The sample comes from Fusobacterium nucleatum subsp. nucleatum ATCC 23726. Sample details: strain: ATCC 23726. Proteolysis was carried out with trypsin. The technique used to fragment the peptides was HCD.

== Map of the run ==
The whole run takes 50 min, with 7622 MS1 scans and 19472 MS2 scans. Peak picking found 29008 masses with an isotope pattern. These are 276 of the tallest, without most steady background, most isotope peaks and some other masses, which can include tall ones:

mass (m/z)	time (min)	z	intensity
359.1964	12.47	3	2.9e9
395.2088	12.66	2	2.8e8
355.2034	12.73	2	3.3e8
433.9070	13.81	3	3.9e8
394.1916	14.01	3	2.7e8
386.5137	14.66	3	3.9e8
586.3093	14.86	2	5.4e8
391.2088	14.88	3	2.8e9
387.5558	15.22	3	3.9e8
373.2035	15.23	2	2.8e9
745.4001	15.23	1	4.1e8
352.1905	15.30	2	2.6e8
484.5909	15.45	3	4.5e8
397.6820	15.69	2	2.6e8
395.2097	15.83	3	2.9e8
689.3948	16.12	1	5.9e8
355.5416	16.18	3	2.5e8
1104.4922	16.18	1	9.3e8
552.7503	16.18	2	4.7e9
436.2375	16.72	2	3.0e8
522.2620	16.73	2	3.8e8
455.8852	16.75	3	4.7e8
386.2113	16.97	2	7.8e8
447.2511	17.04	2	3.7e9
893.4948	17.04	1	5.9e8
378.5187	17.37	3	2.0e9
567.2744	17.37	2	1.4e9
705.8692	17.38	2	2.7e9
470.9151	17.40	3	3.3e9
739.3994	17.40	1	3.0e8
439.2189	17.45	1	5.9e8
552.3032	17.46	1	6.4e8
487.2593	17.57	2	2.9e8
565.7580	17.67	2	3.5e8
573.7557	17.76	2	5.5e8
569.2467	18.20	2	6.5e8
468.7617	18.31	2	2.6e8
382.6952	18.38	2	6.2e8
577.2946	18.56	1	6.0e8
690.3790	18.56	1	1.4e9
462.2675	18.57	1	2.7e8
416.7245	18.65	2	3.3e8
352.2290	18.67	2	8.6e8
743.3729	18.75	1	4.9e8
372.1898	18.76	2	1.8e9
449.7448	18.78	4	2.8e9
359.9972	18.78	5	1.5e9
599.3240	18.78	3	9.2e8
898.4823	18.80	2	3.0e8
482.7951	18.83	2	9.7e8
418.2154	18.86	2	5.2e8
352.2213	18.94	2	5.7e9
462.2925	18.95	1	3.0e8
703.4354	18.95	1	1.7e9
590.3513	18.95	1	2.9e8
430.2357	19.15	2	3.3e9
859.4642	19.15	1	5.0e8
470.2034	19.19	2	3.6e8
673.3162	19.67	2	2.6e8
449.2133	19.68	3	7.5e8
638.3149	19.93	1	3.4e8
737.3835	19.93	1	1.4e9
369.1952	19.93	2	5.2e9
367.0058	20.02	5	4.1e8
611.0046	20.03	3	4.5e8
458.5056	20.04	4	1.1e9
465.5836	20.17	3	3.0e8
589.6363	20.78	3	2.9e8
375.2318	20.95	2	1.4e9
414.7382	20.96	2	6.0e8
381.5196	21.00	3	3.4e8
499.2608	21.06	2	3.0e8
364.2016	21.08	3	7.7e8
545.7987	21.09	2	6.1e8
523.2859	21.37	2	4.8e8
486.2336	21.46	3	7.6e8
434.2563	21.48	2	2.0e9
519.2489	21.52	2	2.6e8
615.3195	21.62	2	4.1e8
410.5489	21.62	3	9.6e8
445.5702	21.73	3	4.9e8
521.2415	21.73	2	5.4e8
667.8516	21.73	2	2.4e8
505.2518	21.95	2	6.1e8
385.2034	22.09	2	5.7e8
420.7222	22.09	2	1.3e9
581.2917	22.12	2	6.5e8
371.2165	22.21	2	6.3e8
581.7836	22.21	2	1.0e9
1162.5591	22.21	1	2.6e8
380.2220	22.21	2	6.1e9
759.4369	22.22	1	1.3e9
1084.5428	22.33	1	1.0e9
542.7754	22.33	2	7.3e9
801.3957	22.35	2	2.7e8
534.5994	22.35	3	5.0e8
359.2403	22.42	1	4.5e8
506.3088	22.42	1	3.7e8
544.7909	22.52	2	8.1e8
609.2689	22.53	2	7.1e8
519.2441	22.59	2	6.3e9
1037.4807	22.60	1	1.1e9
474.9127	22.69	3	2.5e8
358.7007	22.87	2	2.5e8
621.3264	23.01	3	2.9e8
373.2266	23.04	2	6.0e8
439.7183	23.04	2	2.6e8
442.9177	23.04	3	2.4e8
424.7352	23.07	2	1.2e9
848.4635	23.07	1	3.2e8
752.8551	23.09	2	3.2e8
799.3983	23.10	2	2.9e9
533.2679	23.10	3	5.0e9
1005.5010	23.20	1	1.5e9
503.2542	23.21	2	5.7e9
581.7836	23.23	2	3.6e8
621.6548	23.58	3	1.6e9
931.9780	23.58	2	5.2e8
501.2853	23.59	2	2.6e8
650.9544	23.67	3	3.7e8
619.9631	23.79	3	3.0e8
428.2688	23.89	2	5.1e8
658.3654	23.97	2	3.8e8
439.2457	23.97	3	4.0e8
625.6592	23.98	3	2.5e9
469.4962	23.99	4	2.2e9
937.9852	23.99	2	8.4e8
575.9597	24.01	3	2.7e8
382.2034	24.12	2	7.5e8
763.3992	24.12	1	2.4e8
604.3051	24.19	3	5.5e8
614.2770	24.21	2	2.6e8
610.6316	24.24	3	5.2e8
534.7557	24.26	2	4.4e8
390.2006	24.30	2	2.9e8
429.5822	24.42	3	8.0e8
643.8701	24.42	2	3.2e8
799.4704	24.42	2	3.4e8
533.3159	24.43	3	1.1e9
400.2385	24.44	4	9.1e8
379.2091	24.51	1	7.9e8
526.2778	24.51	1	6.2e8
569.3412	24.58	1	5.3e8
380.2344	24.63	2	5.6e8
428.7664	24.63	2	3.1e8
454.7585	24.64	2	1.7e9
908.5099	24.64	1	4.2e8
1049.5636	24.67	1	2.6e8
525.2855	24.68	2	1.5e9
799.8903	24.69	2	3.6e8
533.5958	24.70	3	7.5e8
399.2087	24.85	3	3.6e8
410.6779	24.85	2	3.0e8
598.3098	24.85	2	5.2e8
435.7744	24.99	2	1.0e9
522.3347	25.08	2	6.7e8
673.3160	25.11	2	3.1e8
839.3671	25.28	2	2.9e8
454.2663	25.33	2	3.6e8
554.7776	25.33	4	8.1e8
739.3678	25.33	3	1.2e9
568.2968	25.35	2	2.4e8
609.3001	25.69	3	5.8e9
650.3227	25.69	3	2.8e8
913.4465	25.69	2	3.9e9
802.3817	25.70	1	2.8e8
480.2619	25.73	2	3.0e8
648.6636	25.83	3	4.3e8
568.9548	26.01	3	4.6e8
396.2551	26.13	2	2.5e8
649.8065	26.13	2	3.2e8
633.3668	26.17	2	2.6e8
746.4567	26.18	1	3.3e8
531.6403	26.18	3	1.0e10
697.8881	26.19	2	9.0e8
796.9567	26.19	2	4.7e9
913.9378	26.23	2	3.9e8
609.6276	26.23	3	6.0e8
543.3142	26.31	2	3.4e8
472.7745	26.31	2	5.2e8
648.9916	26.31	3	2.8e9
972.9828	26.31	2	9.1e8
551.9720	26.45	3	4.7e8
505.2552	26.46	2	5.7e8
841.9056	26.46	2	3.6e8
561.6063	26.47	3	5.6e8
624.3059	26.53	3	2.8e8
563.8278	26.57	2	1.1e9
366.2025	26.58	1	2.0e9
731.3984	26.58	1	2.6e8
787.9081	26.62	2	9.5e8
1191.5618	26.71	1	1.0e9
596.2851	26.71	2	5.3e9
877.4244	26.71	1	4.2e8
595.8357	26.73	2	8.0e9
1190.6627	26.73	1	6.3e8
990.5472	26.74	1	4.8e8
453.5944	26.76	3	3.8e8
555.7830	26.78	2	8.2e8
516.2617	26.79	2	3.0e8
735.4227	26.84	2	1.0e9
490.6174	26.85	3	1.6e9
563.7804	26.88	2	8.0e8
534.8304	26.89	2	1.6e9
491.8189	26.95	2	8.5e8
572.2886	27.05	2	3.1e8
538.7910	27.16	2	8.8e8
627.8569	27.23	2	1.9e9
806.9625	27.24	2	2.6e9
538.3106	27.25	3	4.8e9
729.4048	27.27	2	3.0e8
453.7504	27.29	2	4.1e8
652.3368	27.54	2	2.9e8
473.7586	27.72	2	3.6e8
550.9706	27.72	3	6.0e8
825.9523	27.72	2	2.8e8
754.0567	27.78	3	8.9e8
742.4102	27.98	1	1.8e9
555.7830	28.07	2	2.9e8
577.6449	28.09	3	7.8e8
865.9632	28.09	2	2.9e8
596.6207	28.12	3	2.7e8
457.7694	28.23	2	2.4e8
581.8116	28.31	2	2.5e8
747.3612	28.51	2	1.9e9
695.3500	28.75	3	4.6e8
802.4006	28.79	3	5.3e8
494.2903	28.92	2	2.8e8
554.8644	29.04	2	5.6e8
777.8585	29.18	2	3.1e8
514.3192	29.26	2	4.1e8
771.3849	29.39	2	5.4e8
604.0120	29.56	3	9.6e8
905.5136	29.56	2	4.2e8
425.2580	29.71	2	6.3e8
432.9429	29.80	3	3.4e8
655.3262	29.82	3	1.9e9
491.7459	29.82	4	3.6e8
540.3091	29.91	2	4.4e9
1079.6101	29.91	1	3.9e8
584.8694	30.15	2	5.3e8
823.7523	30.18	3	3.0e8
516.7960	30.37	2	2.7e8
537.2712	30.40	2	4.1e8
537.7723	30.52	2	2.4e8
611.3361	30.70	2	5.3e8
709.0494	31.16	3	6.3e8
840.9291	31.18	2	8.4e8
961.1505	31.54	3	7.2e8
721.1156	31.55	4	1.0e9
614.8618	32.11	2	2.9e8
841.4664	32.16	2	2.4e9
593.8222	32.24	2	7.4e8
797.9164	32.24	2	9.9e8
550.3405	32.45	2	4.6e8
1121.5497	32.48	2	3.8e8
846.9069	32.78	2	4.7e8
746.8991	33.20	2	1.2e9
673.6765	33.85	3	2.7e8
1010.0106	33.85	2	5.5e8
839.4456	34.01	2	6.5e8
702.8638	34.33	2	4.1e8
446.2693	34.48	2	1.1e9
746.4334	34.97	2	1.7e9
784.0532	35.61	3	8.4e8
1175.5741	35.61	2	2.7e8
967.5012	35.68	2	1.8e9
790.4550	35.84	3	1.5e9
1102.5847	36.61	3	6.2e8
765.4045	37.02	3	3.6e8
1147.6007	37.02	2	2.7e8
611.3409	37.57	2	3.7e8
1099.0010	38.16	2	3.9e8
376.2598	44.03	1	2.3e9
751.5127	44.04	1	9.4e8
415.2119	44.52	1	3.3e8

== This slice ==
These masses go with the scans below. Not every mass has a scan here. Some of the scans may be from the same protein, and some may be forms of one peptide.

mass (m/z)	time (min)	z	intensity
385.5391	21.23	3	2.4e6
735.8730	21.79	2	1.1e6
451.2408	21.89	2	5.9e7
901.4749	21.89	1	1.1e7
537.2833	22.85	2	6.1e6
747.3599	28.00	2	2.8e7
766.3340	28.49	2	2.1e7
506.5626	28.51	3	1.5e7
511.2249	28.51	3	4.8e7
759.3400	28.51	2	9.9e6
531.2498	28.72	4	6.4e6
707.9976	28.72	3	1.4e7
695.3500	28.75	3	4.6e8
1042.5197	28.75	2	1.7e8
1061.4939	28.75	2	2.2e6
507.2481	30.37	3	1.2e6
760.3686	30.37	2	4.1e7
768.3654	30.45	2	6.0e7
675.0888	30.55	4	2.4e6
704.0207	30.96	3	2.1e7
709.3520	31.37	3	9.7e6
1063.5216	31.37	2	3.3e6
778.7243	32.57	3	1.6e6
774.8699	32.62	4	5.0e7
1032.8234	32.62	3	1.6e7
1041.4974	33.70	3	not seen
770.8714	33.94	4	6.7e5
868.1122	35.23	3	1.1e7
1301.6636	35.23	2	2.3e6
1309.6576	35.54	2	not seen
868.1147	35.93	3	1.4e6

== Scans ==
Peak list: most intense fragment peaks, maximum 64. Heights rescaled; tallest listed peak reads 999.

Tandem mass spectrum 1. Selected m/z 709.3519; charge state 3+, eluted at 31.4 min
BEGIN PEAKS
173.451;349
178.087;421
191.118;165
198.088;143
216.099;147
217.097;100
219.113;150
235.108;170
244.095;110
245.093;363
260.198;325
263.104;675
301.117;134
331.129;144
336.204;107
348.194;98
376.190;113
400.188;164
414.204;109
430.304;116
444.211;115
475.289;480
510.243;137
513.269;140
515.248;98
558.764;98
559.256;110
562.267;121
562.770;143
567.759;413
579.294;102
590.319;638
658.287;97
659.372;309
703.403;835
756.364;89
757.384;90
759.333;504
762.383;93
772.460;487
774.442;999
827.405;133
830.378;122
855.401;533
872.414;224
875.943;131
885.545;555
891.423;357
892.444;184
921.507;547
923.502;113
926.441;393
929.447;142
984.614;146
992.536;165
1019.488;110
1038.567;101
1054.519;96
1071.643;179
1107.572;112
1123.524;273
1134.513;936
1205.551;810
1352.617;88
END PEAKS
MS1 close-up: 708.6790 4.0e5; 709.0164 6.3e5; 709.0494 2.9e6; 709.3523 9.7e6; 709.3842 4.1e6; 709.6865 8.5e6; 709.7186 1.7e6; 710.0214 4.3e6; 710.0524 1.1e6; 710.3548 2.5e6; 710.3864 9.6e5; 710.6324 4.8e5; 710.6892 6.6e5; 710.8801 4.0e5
Assignment: (ac)-YGITREEQDAFALDSQLK (confidence 0.70)
From: Acetyl-CoA C-acetyltransferase (atoB, D5RE94), if the peptide is right
Peaks accounted for: 774.442 [y7], 1134.513 [b9], 703.403 [y6], 1205.551 [b10], 263.104 [b2], 590.319 [y5], 921.507 [y8], 475.289 [y4], 178.087 [a1], 567.759 [b9^2+], 245.093 [b2-H2O], 891.423 [b7], 260.198 [y2], 235.108 [a2], 992.536 [y9], 191.118 [internal AF-CO], 219.113 [internal AF], 216.099 [internal SQ], 331.129 [internal DSQ], 198.088 [internal SQ-H2O], 510.243 [b8^2+], 875.943 [y15^2+], 444.211 [internal LDSQ], 376.190 [b3], 1107.572 [y10], 1019.488 [b8], 244.095 [internal QD], 348.194 [a3], 762.383 [b6], 1352.617 [b11]

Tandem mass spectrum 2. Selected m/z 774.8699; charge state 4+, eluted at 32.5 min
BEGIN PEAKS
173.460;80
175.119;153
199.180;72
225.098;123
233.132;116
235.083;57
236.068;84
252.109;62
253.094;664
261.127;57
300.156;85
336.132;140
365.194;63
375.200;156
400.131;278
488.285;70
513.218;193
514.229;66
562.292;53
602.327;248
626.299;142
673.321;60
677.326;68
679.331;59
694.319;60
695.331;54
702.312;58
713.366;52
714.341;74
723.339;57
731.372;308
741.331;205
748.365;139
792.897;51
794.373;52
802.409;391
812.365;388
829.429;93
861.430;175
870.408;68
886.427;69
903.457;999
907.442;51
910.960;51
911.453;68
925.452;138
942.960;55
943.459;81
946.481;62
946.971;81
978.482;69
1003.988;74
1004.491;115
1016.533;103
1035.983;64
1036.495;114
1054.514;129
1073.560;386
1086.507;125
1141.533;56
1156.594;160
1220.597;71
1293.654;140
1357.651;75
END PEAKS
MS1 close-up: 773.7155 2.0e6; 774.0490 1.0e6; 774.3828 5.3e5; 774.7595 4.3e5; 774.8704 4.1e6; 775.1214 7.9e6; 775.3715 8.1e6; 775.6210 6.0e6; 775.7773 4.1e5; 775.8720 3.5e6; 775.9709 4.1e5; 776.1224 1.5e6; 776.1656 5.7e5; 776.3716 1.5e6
Assignment: DHM(ox)ILDALTDAYHNIHM(ox)GITAENIAER (confidence 0.99)
From: Acetyl-CoA C-acetyltransferase (atoB, D5RE94)
Peaks accounted for: 903.457 [y8], 253.094 [b2], 802.409 [y7], 812.365 [b7], 1073.560 [y10], 731.372 [y6], 400.131 [b3], 602.327 [y5], 741.331 [b6], 513.218 [b4], 861.430 [y15^2+], 1156.594 [y11-CH4SO], 375.200 [y3], 175.119 [y1], 626.299 [b5], 336.132 [b3-CH4SO], 1293.654 [y12-CH4SO], 748.365 [b7-CH4SO], 925.452 [b8], 1054.514 [y19-CH4SO^2+], 1086.507 [y19^2+], 225.098 [a2], 233.132 [internal M(ox)I-CO], 1004.491 [y18-CH4SO^2+ M+1], 1016.533 [y9], 829.429 [y15-CH4SO^2+], 300.156 [internal LDA], 943.459 [y16^2+ M+1], 1357.651 [y12], 1003.988 [y18-CH4SO^2+], 714.341 [y6-NH3], 1220.597 [y11], 488.285 [y4], 886.427 [y8-NH3], 978.482 [y17^2+], 870.408 [b15^2+], 677.326 [b6-CH4SO], 1035.983 [y18^2+], 365.194 [internal HNI], 946.481 [y17-CH4SO^2+], 252.109 [internal HN], 694.319 [b18^3+], 679.331 [y12^2+], 261.127 [internal M(ox)I], 235.083 [b2-H2O], 1141.533 [b10], 942.960 [y16^2+], 713.366 [y6-H2O], 792.897 [y14^2+], 907.442 [b8-H2O], 910.960 [y16-CH4SO^2+]

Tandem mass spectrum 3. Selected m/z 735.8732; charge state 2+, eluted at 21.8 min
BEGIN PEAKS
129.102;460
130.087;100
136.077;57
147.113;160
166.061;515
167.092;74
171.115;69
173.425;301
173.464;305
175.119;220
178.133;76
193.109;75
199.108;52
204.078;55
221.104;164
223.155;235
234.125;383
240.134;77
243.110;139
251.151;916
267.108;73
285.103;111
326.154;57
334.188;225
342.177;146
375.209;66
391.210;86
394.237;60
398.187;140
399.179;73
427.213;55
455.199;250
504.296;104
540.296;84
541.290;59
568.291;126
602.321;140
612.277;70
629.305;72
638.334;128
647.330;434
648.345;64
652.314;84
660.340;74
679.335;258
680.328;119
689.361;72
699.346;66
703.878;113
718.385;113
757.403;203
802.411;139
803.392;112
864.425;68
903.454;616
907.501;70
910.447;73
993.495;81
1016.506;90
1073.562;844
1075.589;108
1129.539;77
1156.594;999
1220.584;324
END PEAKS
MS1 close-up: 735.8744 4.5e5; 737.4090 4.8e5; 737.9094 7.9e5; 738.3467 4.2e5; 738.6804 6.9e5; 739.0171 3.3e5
Relative to scan 2, the neutral mass is about 1625.72 Da lighter. Shared peaks include scan 2's y1, y5, y7, y8, y10, y11 and y12^2+.
Assignment: IHM(ox)GITAENIAER (confidence 0.99)
From: Acetyl-CoA C-acetyltransferase (atoB, D5RE94)
Peaks accounted for: 1156.594 [y11-CH4SO], 251.151 [b2], 1073.562 [y10], 903.454 [y8], 647.330 [y12-CH4SO^2+], 1220.584 [y11], 679.335 [y12^2+], 455.199 [b4], 223.155 [a2], 334.188 [b3-CH4SO], 175.119 [y1], 398.187 [b3], 602.321 [y5], 802.411 [y7], 568.291 [b5], 703.878 [precursor-CH4SO^2+], 504.296 [b5-CH4SO], 391.210 [b4-CH4SO], 540.296 [a5], 427.213 [a4]

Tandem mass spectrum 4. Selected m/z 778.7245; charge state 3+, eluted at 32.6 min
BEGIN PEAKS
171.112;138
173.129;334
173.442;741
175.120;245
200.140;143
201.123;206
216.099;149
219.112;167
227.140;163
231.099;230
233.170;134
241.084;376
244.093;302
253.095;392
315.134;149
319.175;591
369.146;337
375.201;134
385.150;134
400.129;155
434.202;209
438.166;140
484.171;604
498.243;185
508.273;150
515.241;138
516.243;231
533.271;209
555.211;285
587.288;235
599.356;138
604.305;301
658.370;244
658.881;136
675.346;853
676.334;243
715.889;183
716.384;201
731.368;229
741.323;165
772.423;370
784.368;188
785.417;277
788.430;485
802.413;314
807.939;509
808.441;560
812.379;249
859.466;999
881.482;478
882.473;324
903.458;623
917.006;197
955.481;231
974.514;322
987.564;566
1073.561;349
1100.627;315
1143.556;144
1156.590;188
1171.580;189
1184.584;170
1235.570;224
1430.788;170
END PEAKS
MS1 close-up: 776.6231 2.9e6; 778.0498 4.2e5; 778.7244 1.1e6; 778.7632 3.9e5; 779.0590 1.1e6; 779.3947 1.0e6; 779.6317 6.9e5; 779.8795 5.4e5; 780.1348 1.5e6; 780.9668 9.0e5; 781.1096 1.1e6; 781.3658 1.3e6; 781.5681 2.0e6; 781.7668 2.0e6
Assignment: EEQDAFALDSQLKAIAAVDSGR (confidence 0.99)
From: Acetyl-CoA C-acetyltransferase (atoB, D5RE94)
Peaks accounted for: 859.466 [y9], 675.346 [y7], 484.171 [b4-H2O], 319.175 [y3], 987.564 [y10], 808.441 [y16^2+ M+1], 807.939 [y16^2+], 788.430 [y8], 881.482 [y17^2+], 241.084 [b2-H2O], 772.423 [y15^2+], 369.146 [b3-H2O], 974.514 [y19^2+], 244.093 [internal QD], 604.305 [y6], 555.211 [b5-H2O], 175.120 [y1], 658.370 [y13^2+], 587.288 [y6-NH3], 516.243 [y5-NH3], 231.099 [a2], 533.271 [y5], 434.202 [y4], 716.384 [y14^2+ M+1], 917.006 [y18^2+], 715.889 [y14^2+], 1430.788 [y14], 219.112 [internal AF], 216.099 [internal SQ], 200.140 [internal KA], 171.112 [internal AV]

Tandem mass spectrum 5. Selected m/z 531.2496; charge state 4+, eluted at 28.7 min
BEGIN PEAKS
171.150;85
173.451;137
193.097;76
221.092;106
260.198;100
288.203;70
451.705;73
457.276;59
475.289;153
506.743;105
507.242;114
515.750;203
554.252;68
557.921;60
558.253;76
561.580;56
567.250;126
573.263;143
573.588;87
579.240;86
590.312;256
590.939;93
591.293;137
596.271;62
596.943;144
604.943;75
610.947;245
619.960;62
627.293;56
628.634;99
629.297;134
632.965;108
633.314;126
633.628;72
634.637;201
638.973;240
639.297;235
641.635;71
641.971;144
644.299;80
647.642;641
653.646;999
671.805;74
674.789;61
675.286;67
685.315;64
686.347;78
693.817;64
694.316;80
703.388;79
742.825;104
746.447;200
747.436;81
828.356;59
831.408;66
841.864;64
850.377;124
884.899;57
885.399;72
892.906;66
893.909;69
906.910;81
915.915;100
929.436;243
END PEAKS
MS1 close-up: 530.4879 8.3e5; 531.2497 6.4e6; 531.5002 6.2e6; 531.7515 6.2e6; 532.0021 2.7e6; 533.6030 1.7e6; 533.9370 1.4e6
Assignment: YGITREEQDAFALDSQLK, carrying a calcium ion in place of two protons (+37.947 Da) at an undetermined site (confidence 0.90)
From: Acetyl-CoA C-acetyltransferase (atoB, D5RE94)
Peaks accounted for: 653.646 [y17^3+], 590.312 [y5], 634.637 [y16^3+], 475.289 [y4], 596.943 [y15^3+], 573.263 [y10^2+], 221.092 [b2], 260.198 [y2], 193.097 [a2], 831.408 [b7-H2O], 457.276 [y4-H2O]

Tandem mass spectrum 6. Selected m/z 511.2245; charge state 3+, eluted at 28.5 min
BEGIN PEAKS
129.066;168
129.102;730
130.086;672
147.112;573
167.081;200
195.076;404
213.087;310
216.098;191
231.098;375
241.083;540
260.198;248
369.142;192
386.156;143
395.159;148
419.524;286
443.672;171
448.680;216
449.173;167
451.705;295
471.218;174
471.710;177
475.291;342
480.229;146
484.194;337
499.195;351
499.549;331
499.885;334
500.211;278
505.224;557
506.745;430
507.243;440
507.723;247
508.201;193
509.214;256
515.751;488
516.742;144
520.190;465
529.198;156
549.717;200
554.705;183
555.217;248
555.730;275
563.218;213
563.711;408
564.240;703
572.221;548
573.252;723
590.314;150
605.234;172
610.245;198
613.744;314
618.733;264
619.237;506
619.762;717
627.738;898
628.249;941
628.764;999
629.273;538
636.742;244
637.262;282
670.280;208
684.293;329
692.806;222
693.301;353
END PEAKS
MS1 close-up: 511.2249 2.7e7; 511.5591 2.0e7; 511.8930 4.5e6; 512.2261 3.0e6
Against scan 5, this peptide measures about 590.32 Da lighter. Shared peaks include scan 5's y2, y4 and y10^2+.
Assignment: EEQDAFALDSQLK and a calcium ion in place of two protons (+37.947 Da), position not fixed by the fragments (confidence 0.90)
From: Acetyl-CoA C-acetyltransferase (atoB, D5RE94)
Peaks accounted for: 129.102 [y1-H2O], 573.252 [y10^2+], 130.086 [y1-NH3], 147.112 [y1], 505.224 [precursor-H2O^3+], 241.083 [b2-H2O], 515.751 [y9^2+], 507.243 [y9-NH3^2+], 506.745 [y9-H2O^2+], 231.098 [a2], 693.301 [y12-NH3^2+], 475.291 [y4], 260.198 [y2], 692.806 [y12-H2O^2+], 610.245 [y5-H2O], 369.142 [b3-H2O], 471.710 [y8-NH3^2+], 471.218 [y8-H2O^2+], 480.229 [y8^2+]

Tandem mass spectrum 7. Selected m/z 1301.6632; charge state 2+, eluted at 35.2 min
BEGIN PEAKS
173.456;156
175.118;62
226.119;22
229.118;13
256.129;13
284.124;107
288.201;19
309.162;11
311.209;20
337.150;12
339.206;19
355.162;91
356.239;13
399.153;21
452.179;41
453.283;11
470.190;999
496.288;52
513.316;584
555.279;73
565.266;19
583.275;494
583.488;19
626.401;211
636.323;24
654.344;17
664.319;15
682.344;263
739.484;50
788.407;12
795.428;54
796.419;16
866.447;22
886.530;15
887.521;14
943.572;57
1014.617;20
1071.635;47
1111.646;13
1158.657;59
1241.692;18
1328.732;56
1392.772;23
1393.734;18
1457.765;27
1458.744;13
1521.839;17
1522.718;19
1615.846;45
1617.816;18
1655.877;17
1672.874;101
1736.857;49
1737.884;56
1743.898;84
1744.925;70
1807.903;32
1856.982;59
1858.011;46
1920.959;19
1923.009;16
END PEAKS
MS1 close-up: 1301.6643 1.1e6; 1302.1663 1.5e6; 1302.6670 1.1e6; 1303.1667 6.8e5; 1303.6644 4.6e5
Assignment: (+26)-AGEADLVIAGGTESM(ox)SGAGFILPGAIR (confidence 0.90)
From: Acetyl-CoA C-acetyltransferase (atoB, D5RE94)
Peaks accounted for: 470.190 [b5], 513.316 [y5], 583.275 [b6], 682.344 [b7], 626.401 [y6], 284.124 [b3], 1672.874 [y18-CH4SO], 355.162 [b4], 1743.898 [y19-CH4SO], 555.279 [a6], 175.118 [y1], 1158.657 [y12], 1856.982 [y20-CH4SO], 943.572 [y9], 1328.732 [y14-CH4SO], 795.428 [b8], 496.288 [y5-NH3], 739.484 [y7], 1736.857 [y18], 1071.635 [y11], 1615.846 [y17-CH4SO], 452.179 [b5-H2O], 1807.903 [y19], 226.119 [internal PGA], 866.447 [b9], 1014.617 [y10], 339.206 [internal LPGA], 1920.959 [y20], 288.201 [y2], 565.266 [b6-H2O], 654.344 [a7], 664.319 [b7-H2O], 256.129 [a3], 229.118 [internal DL], 337.150 [b4-H2O]

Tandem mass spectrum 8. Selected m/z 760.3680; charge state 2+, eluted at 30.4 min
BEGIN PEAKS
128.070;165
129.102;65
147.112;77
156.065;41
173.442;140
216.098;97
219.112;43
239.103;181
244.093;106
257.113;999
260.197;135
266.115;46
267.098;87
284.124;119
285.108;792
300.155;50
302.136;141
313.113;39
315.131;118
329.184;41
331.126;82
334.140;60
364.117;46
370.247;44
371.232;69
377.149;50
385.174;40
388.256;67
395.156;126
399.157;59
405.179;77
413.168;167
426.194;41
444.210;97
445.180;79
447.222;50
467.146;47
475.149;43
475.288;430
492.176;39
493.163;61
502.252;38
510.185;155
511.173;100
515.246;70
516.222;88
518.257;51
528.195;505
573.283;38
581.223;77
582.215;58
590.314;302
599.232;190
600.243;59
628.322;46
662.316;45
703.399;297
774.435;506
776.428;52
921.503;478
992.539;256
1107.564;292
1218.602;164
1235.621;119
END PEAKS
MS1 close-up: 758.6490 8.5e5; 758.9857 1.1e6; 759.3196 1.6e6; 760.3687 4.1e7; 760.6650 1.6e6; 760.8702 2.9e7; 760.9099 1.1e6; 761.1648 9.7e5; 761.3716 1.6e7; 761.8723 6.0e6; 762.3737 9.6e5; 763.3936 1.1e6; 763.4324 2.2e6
Relative to scan 6, this peptide measures about 11.93 Da lighter. The peaks in common include that scan's y1, y2 and y4.
Assignment: (+26)-EEQDAFALDSQLK (confidence 0.90)
From: Acetyl-CoA C-acetyltransferase (atoB, D5RE94)
Peaks accounted for: 257.113 [a2], 285.108 [b2], 774.435 [y7], 528.195 [b4], 921.503 [y8], 475.288 [y4], 590.314 [y5], 703.399 [y6], 1107.564 [y10], 992.539 [y9], 599.232 [b5], 413.168 [b3], 128.070 [a1], 1218.602 [y11-NH3], 510.185 [b4-H2O], 260.197 [y2], 395.156 [b3-H2O], 1235.621 [y11], 315.131 [internal QDA], 244.093 [internal QD], 511.173 [b4-NH3], 444.210 [internal LDSQ], 216.098 [internal SQ], 267.098 [b2-H2O], 331.126 [internal DSQ], 581.223 [b5-H2O], 405.179 [internal DAFA], 147.112 [y1], 371.232 [y3-NH3], 388.256 [y3], 129.102 [y1-H2O], 334.140 [internal DAF], 300.155 [internal ALD], 447.222 [internal FALD], 370.247 [y3-H2O], 219.112 [internal AF], 329.184 [internal SQL], 156.065 [b1], 385.174 [a3], 313.113 [internal DSQ-H2O], 573.283 [y5-NH3]

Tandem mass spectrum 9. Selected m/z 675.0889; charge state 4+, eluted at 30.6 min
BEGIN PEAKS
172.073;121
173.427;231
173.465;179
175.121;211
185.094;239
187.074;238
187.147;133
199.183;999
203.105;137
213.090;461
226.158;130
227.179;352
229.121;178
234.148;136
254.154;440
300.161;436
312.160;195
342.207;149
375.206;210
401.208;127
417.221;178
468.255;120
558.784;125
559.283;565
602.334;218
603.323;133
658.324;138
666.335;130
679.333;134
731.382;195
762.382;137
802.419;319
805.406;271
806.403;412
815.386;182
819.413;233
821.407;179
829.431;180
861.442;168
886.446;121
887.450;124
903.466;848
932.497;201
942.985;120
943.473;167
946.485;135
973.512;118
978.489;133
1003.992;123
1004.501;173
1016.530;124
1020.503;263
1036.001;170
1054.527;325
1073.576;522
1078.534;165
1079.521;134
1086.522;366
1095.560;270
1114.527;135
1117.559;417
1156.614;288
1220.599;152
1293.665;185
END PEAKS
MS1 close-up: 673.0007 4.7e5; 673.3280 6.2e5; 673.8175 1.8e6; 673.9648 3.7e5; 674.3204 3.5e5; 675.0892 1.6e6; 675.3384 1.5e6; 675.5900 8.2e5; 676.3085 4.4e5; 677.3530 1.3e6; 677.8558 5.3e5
Relative to scan 2, the neutral mass is about 399.12 Da lighter. The peaks in common include scan 2's y8, y10, y11, y12^2+, y15^2+, y17^2+, y18^2+ and y19^2+. Shifted by that mass: scan 2's b5 to 227.179 (b2 here), b6 to 342.207 (b3 here).
Assignment: ILDALTDAYHNIHM(ox)GITAENIAER (confidence 0.98)
From: Acetyl-CoA C-acetyltransferase (atoB, D5RE94)
Peaks accounted for: 199.183 [a2], 903.466 [y8], 1073.576 [y10], 300.161 [internal LDA], 1086.522 [y19^2+], 227.179 [b2], 1054.527 [y19-CH4SO^2+], 802.419 [y7], 1156.614 [y11-CH4SO], 1095.560 [b10-H2O], 602.334 [y5], 175.121 [y1], 375.206 [y3], 731.382 [y6], 1293.665 [y12-CH4SO], 829.431 [y15-CH4SO^2+], 1036.001 [y18^2+], 861.442 [y15^2+], 1220.599 [y11], 342.207 [b3], 762.382 [y20^3+], 946.485 [y17-CH4SO^2+], 679.333 [y12^2+], 978.489 [y17^2+], 401.208 [internal DALT], 887.450 [y8-NH3 M+1], 886.446 [y8-NH3]

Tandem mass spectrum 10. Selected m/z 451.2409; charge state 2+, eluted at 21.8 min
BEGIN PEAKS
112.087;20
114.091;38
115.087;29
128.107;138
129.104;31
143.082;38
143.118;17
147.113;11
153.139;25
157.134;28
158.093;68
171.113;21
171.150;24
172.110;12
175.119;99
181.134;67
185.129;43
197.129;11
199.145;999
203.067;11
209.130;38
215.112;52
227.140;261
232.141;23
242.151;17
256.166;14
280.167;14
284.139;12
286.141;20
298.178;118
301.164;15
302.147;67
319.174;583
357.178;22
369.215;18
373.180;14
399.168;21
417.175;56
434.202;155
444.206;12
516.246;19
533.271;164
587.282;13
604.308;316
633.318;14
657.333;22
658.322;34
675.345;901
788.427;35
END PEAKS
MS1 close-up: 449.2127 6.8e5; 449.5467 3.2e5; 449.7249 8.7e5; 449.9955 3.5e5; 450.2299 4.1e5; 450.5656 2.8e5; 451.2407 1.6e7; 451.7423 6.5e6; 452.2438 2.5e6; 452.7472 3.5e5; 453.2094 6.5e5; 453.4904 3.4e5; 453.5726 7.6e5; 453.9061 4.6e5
Compared with scan 4, this peptide measures about 1432.68 Da lighter. The peaks in common include that scan's y1, y3, y4, y5, y6, y7 and y8.
Assignment: (ac)-AIAAVDSGR (confidence 0.85)
From: Acetyl-CoA C-acetyltransferase (atoB, D5RE94)
Peaks accounted for: 199.145 [a2], 675.345 [y7], 319.174 [y3], 604.308 [y6], 227.140 [b2], 533.271 [y5], 434.202 [y4], 298.178 [b3], 175.119 [y1], 158.093 [y1-NH3], 302.147 [y3-NH3], 417.175 [y4-NH3], 215.112 [y2-NH3], 185.129 [internal IA], 209.130 [b2-H2O], 143.082 [internal AA], 788.427 [y8], 658.322 [y7-NH3], 115.087 [internal AA-CO], 157.134 [internal IA-CO], 232.141 [y2], 357.178 [internal AAVD], 657.333 [y7-H2O], 171.113 [internal AV], 112.087 [imm. R-NH3], 286.141 [internal AVD], 516.246 [y5-NH3], 369.215 [b4], 242.151 [internal AAV], 143.118 [internal AV-CO], 301.164 [y3-H2O], 280.167 [b3-H2O], 256.166 [internal IAA], 587.282 [y6-NH3], 203.067 [internal DS]

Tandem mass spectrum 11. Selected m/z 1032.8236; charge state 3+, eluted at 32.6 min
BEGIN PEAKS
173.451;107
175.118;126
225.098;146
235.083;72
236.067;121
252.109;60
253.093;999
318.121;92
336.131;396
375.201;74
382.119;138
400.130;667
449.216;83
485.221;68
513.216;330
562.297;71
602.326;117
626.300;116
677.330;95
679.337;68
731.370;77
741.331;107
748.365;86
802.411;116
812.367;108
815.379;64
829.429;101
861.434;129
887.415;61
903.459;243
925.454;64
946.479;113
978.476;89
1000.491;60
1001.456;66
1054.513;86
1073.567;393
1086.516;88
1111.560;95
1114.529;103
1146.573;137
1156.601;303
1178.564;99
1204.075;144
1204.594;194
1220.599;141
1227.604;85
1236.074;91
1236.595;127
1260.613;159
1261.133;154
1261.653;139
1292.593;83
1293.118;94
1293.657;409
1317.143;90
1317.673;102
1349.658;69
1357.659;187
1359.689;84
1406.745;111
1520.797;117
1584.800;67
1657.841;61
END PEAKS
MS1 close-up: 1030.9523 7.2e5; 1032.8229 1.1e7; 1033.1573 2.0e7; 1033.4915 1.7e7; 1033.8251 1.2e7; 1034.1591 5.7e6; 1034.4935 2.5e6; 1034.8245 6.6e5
Same neutral mass as scan 2, at another charge and at about the same time. Shared peaks include that scan's y8, y10, y11, y12, y12^2+, y15^2+, y17^2+ and y19^2+.
Assignment: DHM(ox)ILDALTDAYHNIHM(ox)GITAENIAER (confidence 0.99)
From: Acetyl-CoA C-acetyltransferase (atoB, D5RE94)
Peaks accounted for: 253.093 [b2], 400.130 [b3], 1293.657 [y12-CH4SO], 336.131 [b3-CH4SO], 1073.567 [y10], 513.216 [b4], 1156.601 [y11-CH4SO], 903.459 [y8], 1357.659 [y12], 225.098 [a2], 1220.599 [y11], 382.119 [b3-H2O], 1146.573 [y21-CH4SO^2+], 861.434 [y15^2+], 175.118 [y1], 602.326 [y5], 1520.797 [y14-CH4SO], 626.300 [b5], 802.411 [y7], 946.479 [y17-CH4SO^2+], 1406.745 [y13-CH4SO], 812.367 [b7], 741.331 [b6], 829.429 [y15-CH4SO^2+], 1178.564 [y21^2+], 677.330 [b6-CH4SO], 1236.074 [y22^2+], 978.476 [y17^2+], 1086.516 [y19^2+], 1054.513 [y19-CH4SO^2+], 748.365 [b7-CH4SO], 449.216 [b4-CH4SO], 731.370 [y6], 375.201 [y3], 235.083 [b2-H2O], 679.337 [y12^2+], 485.221 [a4], 1584.800 [y14], 925.454 [b8], 1657.841 [y15-CH4SO], 252.109 [internal HN]

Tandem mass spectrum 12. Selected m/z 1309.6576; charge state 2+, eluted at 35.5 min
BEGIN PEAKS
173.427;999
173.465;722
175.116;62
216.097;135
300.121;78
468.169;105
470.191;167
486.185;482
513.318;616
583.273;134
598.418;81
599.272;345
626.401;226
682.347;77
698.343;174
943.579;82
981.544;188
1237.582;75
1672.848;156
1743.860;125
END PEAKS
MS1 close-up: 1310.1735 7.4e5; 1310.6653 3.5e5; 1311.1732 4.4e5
Assignment: (ac)-AGEADLVIAGGTESM(ox)SGAGFILPGAIR (confidence 0.40)
From: Acetyl-CoA C-acetyltransferase (atoB, D5RE94), if the peptide is right
Peaks accounted for: 513.318 [y5], 486.185 [b5], 599.272 [b6], 626.401 [y6], 698.343 [b7], 943.579 [y9], 300.121 [b3]

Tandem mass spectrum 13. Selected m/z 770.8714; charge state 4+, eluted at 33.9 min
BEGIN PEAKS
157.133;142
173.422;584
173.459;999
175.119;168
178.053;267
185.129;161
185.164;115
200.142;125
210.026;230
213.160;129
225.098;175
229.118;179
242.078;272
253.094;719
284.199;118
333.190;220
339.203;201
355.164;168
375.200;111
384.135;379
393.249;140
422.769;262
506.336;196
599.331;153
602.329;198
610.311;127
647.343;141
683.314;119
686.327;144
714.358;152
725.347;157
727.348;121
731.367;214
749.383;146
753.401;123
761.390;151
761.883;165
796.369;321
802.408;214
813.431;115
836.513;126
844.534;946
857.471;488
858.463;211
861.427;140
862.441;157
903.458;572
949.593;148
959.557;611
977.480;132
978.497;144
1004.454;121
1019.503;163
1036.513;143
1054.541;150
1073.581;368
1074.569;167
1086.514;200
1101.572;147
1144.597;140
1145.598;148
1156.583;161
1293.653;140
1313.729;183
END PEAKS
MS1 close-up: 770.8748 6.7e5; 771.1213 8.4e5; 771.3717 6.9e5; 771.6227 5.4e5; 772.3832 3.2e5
Compared with scan 11, this peptide measures about 15.99 Da lighter. The peaks in common include scan 11's y1, y3, y5, y6, y7, y8, y15^2+ and y19^2+. Moved by the same mass: scan 11's b3 to 384.135, b5 to 610.311, b7 to 796.369.
Assignment: DHMILDALTDAYHNIHM(ox)GITAENIAER (confidence 0.99)
From: Acetyl-CoA C-acetyltransferase (atoB, D5RE94)
Peaks accounted for: 253.094 [b2], 903.458 [y8], 384.135 [b3], 796.369 [b7], 731.367 [y6], 802.408 [y7], 1086.514 [y19^2+], 602.329 [y5], 225.098 [a2], 175.119 [y1], 1293.653 [y12-CH4SO], 861.427 [y15^2+], 610.311 [b5], 1004.454 [b17^2+], 375.200 [y3]

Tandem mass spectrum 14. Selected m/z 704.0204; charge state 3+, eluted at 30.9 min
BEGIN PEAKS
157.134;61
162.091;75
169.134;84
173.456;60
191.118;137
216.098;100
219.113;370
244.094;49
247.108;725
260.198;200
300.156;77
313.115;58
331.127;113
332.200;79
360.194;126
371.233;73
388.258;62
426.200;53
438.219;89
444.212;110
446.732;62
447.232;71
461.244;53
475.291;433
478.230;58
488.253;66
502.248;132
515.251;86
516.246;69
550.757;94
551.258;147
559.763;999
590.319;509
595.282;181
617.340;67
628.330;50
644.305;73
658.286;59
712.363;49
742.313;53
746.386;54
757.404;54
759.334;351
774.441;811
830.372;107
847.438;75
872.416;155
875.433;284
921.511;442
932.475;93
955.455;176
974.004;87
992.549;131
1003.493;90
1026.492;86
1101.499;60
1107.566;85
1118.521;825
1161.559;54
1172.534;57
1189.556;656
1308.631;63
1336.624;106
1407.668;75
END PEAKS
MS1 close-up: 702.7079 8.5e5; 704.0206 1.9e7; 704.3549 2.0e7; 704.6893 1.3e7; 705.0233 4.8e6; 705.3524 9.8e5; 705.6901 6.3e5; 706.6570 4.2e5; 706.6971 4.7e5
Compared with scan 8, this peptide measures about 590.32 Da heavier. Recurring here: that scan's y2, y3, y4, y5, y7, y8, y9 and y10. Shifted by that mass: scan 8's b1 to 746.386 (b6 here), b2 to 875.433 (b7 here), b3 to 1003.493 (b8 here), b4 to 1118.521 (b9 here), b5 to 1189.556 (b10 here).
Assignment: (+26)-YGITREEQDAFALDSQLK (confidence 0.65)
From: Acetyl-CoA C-acetyltransferase (atoB, D5RE94), if the peptide is right
Peaks accounted for: 559.763 [b9^2+], 1118.521 [b9], 774.441 [y7], 247.108 [b2], 1189.556 [b10], 590.319 [y5], 921.511 [y8], 475.291 [y4], 219.113 [a2], 875.433 [b7], 260.198 [y2], 595.282 [b10^2+], 502.248 [b8^2+], 992.549 [y9], 360.194 [b3], 331.127 [internal DSQ], 444.212 [internal LDSQ], 1336.624 [b11], 216.098 [internal SQ], 550.757 [b9-H2O^2+], 932.475 [y16^2+], 1003.493 [b8], 438.219 [b7^2+], 1107.566 [y10], 332.200 [a3], 300.156 [internal ALD], 1407.668 [b12], 162.091 [a1], 847.438 [a7], 371.233 [y3-NH3], 516.246 [internal TREE], 617.340 [b5], 1308.631 [a11], 388.258 [y3], 1101.499 [b9-NH3], 313.115 [internal DSQ-H2O], 1172.534 [b10-NH3], 746.386 [b6], 1161.559 [a10], 461.244 [b4], 244.094 [internal QD]

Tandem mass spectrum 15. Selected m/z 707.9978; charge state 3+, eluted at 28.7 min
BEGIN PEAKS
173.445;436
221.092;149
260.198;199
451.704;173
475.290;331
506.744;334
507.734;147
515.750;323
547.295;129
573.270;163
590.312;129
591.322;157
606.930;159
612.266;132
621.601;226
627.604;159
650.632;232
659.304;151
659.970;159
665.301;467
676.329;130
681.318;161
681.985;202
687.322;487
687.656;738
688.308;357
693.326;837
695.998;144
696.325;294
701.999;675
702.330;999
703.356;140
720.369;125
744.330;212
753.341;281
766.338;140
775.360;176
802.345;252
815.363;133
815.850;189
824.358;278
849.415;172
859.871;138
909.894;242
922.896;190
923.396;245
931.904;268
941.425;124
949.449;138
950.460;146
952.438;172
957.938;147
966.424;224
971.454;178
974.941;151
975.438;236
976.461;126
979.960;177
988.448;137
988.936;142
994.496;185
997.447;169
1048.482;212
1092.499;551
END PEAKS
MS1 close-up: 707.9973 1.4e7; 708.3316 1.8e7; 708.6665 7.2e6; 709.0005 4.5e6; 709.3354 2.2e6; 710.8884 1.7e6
The same neutral mass as scan 5, in a different charge state and at about the same time. A modification may sit on another residue here, which would move the fragments between the two sites. Recurring here: scan 5's b2, y2, y4 and y10^2+.
Assignment: YGITREEQDAFALDSQLK and a calcium ion in place of two protons (+37.947 Da), position not fixed by the fragments (confidence 0.90)
From: Acetyl-CoA C-acetyltransferase (atoB, D5RE94)
Peaks accounted for: 702.330 [precursor-NH3^3+], 701.999 [precursor-H2O^3+], 1092.499 [b9], 506.744 [y9-H2O^2+], 475.290 [y4], 515.750 [y9^2+], 824.358 [b14^2+], 931.904 [b16^2+], 923.396 [b16-NH3^2+], 260.198 [y2], 922.896 [b16-H2O^2+], 815.850 [b14-NH3^2+], 971.454 [y17-NH3^2+], 979.960 [y17^2+], 849.415 [b7], 573.270 [y10^2+], 591.322 [b5], 221.092 [b2], 766.338 [y13^2+], 988.448 [b17^2+], 815.363 [b14-H2O^2+], 720.369 [b6]

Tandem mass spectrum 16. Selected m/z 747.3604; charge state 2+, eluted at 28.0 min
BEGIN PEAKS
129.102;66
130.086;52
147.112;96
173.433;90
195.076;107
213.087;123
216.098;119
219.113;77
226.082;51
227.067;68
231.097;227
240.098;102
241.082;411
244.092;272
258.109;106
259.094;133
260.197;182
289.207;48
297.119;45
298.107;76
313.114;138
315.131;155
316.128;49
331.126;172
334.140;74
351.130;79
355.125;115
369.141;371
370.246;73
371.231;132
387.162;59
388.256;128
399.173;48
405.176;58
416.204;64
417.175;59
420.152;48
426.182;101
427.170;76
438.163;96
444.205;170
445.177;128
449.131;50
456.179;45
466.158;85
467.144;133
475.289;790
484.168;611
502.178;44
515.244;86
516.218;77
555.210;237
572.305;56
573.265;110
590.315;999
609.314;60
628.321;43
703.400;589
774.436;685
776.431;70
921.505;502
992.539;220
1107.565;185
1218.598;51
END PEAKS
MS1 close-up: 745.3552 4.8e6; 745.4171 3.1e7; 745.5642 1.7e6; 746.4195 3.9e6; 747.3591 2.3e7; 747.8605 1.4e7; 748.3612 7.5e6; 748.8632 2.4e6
Against scan 8, this peptide measures about 26.02 Da lighter. The peaks in common include that scan's y3, y4, y5, y6, y7, y8, y9 and y10. Shifted by that mass: that scan's b2 to 259.094, b4 to 502.178.
Assignment: EEQDAFALDSQLK (confidence 0.99)
From: Acetyl-CoA C-acetyltransferase (atoB, D5RE94)
Peaks accounted for: 590.315 [y5], 475.289 [y4], 774.436 [y7], 484.168 [b4-H2O], 703.400 [y6], 921.505 [y8], 241.082 [b2-H2O], 369.141 [b3-H2O], 244.092 [internal QD], 555.210 [b5-H2O], 231.097 [a2], 992.539 [y9], 1107.565 [y10], 260.197 [y2], 331.126 [internal DSQ], 315.131 [internal QDA], 313.114 [internal DSQ-H2O], 259.094 [b2], 371.231 [y3-NH3], 388.256 [y3], 216.098 [internal SQ], 258.109 [internal EQ], 240.098 [internal EQ-H2O], 147.112 [y1], 219.113 [internal AF], 334.140 [internal DAF], 370.246 [y3-H2O], 129.102 [y1-H2O], 609.314 [y11-H2O^2+], 405.176 [internal DAFA], 572.305 [y5-H2O], 130.086 [y1-NH3], 1218.598 [y11-NH3], 502.178 [b4]

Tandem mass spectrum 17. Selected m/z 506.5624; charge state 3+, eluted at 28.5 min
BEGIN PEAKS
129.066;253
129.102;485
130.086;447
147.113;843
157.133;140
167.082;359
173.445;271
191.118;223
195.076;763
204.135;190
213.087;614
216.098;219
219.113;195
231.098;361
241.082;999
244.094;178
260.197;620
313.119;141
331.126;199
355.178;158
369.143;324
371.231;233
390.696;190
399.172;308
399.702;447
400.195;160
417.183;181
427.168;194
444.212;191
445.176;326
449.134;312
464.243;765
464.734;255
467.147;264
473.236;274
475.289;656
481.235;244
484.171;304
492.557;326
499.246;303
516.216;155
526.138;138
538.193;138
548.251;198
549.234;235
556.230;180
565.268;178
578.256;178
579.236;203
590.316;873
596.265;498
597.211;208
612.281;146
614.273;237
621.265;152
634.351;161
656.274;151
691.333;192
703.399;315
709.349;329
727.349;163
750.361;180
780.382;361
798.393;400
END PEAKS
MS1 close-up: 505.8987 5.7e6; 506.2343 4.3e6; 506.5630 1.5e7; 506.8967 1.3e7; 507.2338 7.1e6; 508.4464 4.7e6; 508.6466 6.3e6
Relative to scan 16, the neutral mass is about 23.96 Da heavier. The peaks in common include that scan's y1, y2 and y4. Moved by the same mass: scan 16's y5 to 614.273, y6 to 727.349, y7 to 798.393.
Assignment: EEQDAFALDSQLK, carrying an aluminium ion in place of three protons (+23.958 Da) at an undetermined site (confidence 0.90)
From: Acetyl-CoA C-acetyltransferase (atoB, D5RE94)
Peaks accounted for: 241.082 [b2-H2O], 147.113 [y1], 475.289 [y4], 260.197 [y2], 596.265 [y5-H2O], 129.102 [y1-H2O], 130.086 [y1-NH3], 399.702 [y7^2+], 798.393 [y7], 231.098 [a2], 780.382 [y7-H2O], 709.349 [y6-H2O], 369.143 [b3-H2O], 484.171 [b4-H2O], 473.236 [y8^2+], 614.273 [y5], 371.231 [y3-NH3], 390.696 [y7-H2O^2+], 727.349 [y6], 355.178 [y6-H2O^2+]

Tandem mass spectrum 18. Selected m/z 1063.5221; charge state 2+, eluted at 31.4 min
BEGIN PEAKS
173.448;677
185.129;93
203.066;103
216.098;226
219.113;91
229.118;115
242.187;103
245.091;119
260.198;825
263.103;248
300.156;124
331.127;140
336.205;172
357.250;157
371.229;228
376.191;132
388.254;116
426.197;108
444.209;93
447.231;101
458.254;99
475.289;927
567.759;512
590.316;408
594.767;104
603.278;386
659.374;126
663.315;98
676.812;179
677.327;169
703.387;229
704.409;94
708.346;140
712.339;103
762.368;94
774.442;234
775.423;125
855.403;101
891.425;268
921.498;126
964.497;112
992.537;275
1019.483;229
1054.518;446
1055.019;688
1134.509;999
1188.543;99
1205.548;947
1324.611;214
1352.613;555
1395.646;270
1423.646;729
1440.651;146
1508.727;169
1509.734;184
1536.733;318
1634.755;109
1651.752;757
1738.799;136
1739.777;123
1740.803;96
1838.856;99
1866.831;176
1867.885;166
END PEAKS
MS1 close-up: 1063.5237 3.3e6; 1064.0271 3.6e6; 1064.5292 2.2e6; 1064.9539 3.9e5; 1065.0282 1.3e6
Against scan 5, the neutral mass is about 4.06 Da heavier. Recurring here: that scan's y2, y4 and y5.
Assignment: (ac)-YGITREEQDAFALDSQLK (confidence 0.85)
From: Acetyl-CoA C-acetyltransferase (atoB, D5RE94)
Peaks accounted for: 1134.509 [b9], 1205.548 [b10], 475.289 [y4], 260.198 [y2], 1651.752 [b14], 1423.646 [b12], 1055.019 [precursor-NH3^2+], 1352.613 [b11], 567.759 [b9^2+], 1054.518 [precursor-H2O^2+], 590.316 [y5], 603.278 [b10^2+], 1536.733 [b13], 992.537 [y9], 891.425 [b7], 263.103 [b2], 774.442 [y7], 1019.483 [b8], 371.229 [y3-NH3], 216.098 [internal SQ], 1324.611 [a11], 676.812 [b11^2+], 1866.831 [b16], 331.127 [internal DSQ], 1738.799 [b15], 376.191 [b3], 921.498 [y8], 300.156 [internal ALD], 245.091 [b2-H2O], 388.254 [y3], 229.118 [internal LD], 1634.755 [b14-NH3], 594.767 [b10-NH3^2+], 242.187 [y2-H2O], 712.339 [b12^2+], 203.066 [internal DS], 458.254 [y4-NH3], 1838.856 [a16], 762.368 [b6], 185.129 [internal AL], 444.209 [internal LDSQ], 219.113 [internal AF]

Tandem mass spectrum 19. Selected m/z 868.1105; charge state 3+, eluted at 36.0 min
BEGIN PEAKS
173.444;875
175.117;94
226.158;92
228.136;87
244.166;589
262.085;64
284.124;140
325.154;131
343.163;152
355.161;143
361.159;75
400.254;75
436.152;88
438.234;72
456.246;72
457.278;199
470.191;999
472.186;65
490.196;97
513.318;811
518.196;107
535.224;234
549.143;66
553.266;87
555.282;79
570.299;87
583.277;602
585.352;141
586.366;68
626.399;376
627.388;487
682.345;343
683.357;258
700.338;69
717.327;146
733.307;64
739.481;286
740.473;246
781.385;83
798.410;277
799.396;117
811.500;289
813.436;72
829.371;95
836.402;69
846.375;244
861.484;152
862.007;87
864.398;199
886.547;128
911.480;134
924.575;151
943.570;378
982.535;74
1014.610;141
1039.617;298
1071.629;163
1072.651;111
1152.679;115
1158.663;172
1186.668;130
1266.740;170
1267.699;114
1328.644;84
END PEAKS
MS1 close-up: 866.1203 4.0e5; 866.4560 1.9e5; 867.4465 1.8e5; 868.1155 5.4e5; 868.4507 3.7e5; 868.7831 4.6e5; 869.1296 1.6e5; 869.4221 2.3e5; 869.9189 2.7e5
Same neutral mass as scan 7, at another charge. The peaks in common include scan 7's y1, y5, y6, y7, y9, y10, y11 and y12.
Assignment: (+26)-AGEADLVIAGGTESM(ox)SGAGFILPGAIR (confidence 0.90)
From: Acetyl-CoA C-acetyltransferase (atoB, D5RE94)
Peaks accounted for: 470.191 [b5], 513.318 [y5], 583.277 [b6], 943.570 [y9], 626.399 [y6], 682.345 [b7], 739.481 [y7], 1158.663 [y12], 1071.629 [y11], 355.161 [b4], 1014.610 [y10], 284.124 [b3], 886.547 [y8], 175.117 [y1]

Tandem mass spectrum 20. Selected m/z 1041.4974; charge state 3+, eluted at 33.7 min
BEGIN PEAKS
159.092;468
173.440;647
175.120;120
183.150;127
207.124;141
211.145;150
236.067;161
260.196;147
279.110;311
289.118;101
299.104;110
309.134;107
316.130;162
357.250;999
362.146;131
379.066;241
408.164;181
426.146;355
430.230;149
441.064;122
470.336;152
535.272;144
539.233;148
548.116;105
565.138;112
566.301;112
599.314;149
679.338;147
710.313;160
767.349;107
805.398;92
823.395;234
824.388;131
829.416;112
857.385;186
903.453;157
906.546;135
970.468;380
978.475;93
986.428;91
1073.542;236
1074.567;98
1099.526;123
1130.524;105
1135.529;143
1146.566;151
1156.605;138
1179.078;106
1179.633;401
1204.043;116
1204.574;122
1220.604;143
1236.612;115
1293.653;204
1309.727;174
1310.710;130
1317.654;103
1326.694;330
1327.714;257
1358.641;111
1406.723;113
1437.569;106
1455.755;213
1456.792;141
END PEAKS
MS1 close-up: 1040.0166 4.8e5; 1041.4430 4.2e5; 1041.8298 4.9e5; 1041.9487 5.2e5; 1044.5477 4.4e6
Assignment: (ac)-DHMILDALTDAYHNIHM(ox)GITAENIAER (confidence 0.30)
From: Acetyl-CoA C-acetyltransferase (atoB, D5RE94), if the peptide is right
Peaks accounted for: 426.146 [b3], 1073.542 [y10], 1293.653 [y12-CH4SO], 903.453 [y8], 539.233 [b4], 679.338 [y12^2+], 1220.604 [y11], 1156.605 [y11-CH4SO], 175.120 [y1], 767.349 [b6], 978.475 [y17^2+]

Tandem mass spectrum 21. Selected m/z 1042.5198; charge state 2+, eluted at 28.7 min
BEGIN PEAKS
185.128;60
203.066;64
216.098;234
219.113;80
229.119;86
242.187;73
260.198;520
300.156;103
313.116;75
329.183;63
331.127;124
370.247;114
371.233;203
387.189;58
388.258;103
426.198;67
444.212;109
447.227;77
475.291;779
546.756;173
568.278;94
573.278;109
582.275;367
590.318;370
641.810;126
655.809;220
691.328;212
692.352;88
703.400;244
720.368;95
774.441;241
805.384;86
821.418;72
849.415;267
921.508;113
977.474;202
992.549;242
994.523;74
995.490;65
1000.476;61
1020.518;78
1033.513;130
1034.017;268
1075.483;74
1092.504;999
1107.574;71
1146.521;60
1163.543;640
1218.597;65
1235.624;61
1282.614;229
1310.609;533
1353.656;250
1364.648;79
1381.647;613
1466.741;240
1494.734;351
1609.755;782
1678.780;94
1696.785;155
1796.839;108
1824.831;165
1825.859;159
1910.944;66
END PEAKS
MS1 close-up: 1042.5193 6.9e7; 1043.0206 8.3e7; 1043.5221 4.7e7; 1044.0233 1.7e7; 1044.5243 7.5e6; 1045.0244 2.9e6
Against scan 5, the neutral mass is about 37.94 Da lighter. Shared peaks include scan 5's y2, y4 and y5.
Assignment: YGITREEQDAFALDSQLK (confidence 0.99)
From: Acetyl-CoA C-acetyltransferase (atoB, D5RE94)
Peaks accounted for: 1092.504 [b9], 1609.755 [b14], 475.291 [y4], 1163.543 [b10], 1381.647 [b12], 1310.609 [b11], 260.198 [y2], 590.318 [y5], 582.275 [b10^2+], 1494.734 [b13], 1034.017 [precursor-NH3^2+], 849.415 [b7], 1353.656 [a12], 703.400 [y6], 992.549 [y9], 774.441 [y7], 1466.741 [a13], 216.098 [internal SQ], 1282.614 [a11], 655.809 [b11^2+], 691.328 [b12^2+], 371.233 [y3-NH3], 977.474 [b8], 546.756 [b9^2+], 1824.831 [b16], 1696.785 [b15], 1033.513 [precursor-H2O^2+], 331.127 [internal DSQ], 370.247 [y3-H2O], 921.508 [y8], 444.212 [internal LDSQ], 300.156 [internal ALD], 388.258 [y3], 720.368 [b6], 1678.780 [b15-H2O], 805.384 [b14^2+], 229.119 [internal LD], 219.113 [internal AF], 447.227 [internal FALD], 313.116 [internal DSQ-H2O], 1075.483 [b9-NH3], 242.187 [y2-H2O], 821.418 [a7], 1107.574 [y10], 1218.597 [y11-NH3], 203.066 [internal DS], 329.183 [internal SQL], 1235.624 [y11], 1146.521 [b10-NH3], 185.128 [internal AL], 387.189 [internal ALDS]

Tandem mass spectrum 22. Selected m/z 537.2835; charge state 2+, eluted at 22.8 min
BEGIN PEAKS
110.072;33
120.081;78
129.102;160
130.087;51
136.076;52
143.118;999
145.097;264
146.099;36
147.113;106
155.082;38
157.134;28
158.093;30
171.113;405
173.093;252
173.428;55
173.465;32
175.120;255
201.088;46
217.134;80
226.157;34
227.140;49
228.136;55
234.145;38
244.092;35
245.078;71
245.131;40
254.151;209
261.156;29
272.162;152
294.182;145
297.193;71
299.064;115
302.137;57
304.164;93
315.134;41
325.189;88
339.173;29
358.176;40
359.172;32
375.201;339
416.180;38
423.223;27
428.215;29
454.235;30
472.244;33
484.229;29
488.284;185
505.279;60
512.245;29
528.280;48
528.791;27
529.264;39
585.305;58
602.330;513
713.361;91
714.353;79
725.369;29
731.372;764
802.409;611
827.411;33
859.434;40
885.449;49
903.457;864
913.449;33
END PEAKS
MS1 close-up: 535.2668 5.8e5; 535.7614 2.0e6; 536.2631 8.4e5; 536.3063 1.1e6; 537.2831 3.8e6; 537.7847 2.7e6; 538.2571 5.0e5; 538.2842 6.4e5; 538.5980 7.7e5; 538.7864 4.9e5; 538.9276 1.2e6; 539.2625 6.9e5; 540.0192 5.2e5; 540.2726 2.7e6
Compared with scan 3, this peptide measures about 397.18 Da lighter. Recurring here: that scan's y1, y5, y7 and y8. Moved by the same mass: that scan's b5 to 171.113 (b2 here).
Assignment: GITAENIAER (confidence 0.99)
From: Acetyl-CoA C-acetyltransferase (atoB, D5RE94)
Peaks accounted for: 143.118 [a2], 903.457 [y8], 731.372 [y6], 802.409 [y7], 602.330 [y5], 171.113 [b2], 375.201 [y3], 145.097 [internal TA-CO], 175.120 [y1], 173.093 [internal TA], 254.151 [b3-H2O], 488.284 [y4], 272.162 [b3], 304.164 [y2], 713.361 [y6-H2O], 325.189 [b4-H2O], 714.353 [y6-NH3], 585.305 [y5-NH3], 302.137 [internal TAE], 228.136 [internal NI], 885.449 [y8-H2O], 528.280 [precursor-H2O^2+], 201.088 [internal AE], 315.134 [internal AEN], 358.176 [y3-NH3], 155.082 [internal TA-H2O], 416.180 [internal TAEN], 244.092 [internal EN], 472.244 [b5], 158.093 [y1-NH3], 454.235 [b5-H2O], 428.215 [internal AENI]

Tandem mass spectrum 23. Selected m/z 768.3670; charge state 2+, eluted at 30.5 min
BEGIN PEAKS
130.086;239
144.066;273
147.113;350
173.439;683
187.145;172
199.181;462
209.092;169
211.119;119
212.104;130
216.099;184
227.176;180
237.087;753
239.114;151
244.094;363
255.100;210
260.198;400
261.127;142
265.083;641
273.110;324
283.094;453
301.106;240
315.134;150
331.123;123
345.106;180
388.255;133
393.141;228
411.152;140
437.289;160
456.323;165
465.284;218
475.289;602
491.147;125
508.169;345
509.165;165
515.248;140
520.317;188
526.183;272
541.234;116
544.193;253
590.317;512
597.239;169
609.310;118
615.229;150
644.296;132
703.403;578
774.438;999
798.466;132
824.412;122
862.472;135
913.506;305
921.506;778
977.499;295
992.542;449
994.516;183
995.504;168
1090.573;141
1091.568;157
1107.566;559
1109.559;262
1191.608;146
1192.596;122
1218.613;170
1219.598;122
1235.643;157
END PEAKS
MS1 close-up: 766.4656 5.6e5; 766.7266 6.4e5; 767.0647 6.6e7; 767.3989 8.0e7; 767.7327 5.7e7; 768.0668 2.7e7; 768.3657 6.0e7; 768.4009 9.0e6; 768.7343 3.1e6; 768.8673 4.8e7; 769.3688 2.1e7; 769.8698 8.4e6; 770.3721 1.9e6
Relative to scan 16, the neutral mass is about 42.01 Da heavier. The peaks in common include that scan's y3, y4, y5, y6, y7, y8, y9 and y10. Moved by the same mass: scan 16's b2 to 301.106, b4 to 544.193.
Assignment: (ac)-EEQDAFALDSQLK (confidence 0.65)
From: Acetyl-CoA C-acetyltransferase (atoB, D5RE94), if the peptide is right
Peaks accounted for: 774.438 [y7], 921.506 [y8], 475.289 [y4], 703.403 [y6], 1107.566 [y10], 590.317 [y5], 283.094 [b2-H2O], 992.542 [y9], 260.198 [y2], 244.094 [internal QD], 147.113 [y1], 273.110 [a2], 144.066 [a1], 526.183 [b4-H2O], 544.193 [b4], 301.106 [b2], 130.086 [y1-NH3], 216.099 [internal SQ], 1218.613 [y11-NH3], 1235.643 [y11], 615.229 [b5], 315.134 [internal QDA], 411.152 [b3-H2O], 388.255 [y3], 331.123 [internal DSQ], 609.310 [y11-H2O^2+]

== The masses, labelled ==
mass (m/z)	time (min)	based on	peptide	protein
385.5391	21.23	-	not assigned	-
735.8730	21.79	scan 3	IHM(ox)GITAENIAER	atoB
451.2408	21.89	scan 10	(ac)-AIAAVDSGR	atoB
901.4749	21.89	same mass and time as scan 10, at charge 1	(ac)-AIAAVDSGR	atoB
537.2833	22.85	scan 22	GITAENIAER	atoB
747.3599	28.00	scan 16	EEQDAFALDSQLK	atoB
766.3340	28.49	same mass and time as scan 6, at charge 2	EEQDAFALDSQLK, carrying a calcium ion in place of two protons (+37.947 Da) at an undetermined site	atoB
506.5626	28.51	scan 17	EEQDAFALDSQLK with an aluminium ion in place of three protons (+23.958 Da) (unlocalised)	atoB
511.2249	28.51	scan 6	EEQDAFALDSQLK and a calcium ion in place of two protons (+37.947 Da), position not fixed by the fragments	atoB
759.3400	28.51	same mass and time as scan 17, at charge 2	EEQDAFALDSQLK and an aluminium ion in place of three protons (+23.958 Da), position not fixed by the fragments	atoB
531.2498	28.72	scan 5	YGITREEQDAFALDSQLK with a calcium ion in place of two protons (+37.947 Da) (unlocalised)	atoB
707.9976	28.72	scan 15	YGITREEQDAFALDSQLK with a calcium ion in place of two protons (+37.947 Da); the site is not settled	atoB
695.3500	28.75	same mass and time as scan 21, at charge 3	YGITREEQDAFALDSQLK	atoB
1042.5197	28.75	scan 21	YGITREEQDAFALDSQLK	atoB
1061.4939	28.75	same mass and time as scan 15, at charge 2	YGITREEQDAFALDSQLK and a calcium ion in place of two protons (+37.947 Da), position not fixed by the fragments	atoB
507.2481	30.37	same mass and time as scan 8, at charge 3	(+26)-EEQDAFALDSQLK	atoB
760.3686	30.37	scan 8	(+26)-EEQDAFALDSQLK	atoB
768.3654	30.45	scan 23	(ac)-EEQDAFALDSQLK (uncertain)	atoB, if the peptide is right
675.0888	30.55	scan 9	ILDALTDAYHNIHM(ox)GITAENIAER	atoB
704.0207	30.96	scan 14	(+26)-YGITREEQDAFALDSQLK (uncertain)	atoB, if the peptide is right
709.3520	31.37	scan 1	(ac)-YGITREEQDAFALDSQLK (uncertain)	atoB, if the peptide is right
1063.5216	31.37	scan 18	(ac)-YGITREEQDAFALDSQLK	atoB
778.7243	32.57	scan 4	EEQDAFALDSQLKAIAAVDSGR	atoB
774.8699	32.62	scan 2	DHM(ox)ILDALTDAYHNIHM(ox)GITAENIAER	atoB
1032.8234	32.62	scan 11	DHM(ox)ILDALTDAYHNIHM(ox)GITAENIAER	atoB
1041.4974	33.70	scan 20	(ac)-DHMILDALTDAYHNIHM(ox)GITAENIAER (only a guess)	atoB, if the peptide is right
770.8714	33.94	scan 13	DHMILDALTDAYHNIHM(ox)GITAENIAER	atoB
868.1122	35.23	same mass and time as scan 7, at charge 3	(+26)-AGEADLVIAGGTESM(ox)SGAGFILPGAIR	atoB
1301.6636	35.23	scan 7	(+26)-AGEADLVIAGGTESM(ox)SGAGFILPGAIR	atoB
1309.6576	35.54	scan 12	(ac)-AGEADLVIAGGTESM(ox)SGAGFILPGAIR (only a guess)	atoB, if the peptide is right
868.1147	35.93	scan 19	(+26)-AGEADLVIAGGTESM(ox)SGAGFILPGAIR	atoB

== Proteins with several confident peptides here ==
- Scans 2, 3, 4, 5, 6, 7, 8, 9, 10, 11, 13, 15, 16, 17, 18, 19, 21 and 22: 9 peptides of Acetyl-CoA C-acetyltransferase (atoB, D5RE94). These scans cover residues 104-130 and 142-195 of its 402 residues. Scans 1, 12, 14, 20 and 23 may belong here too.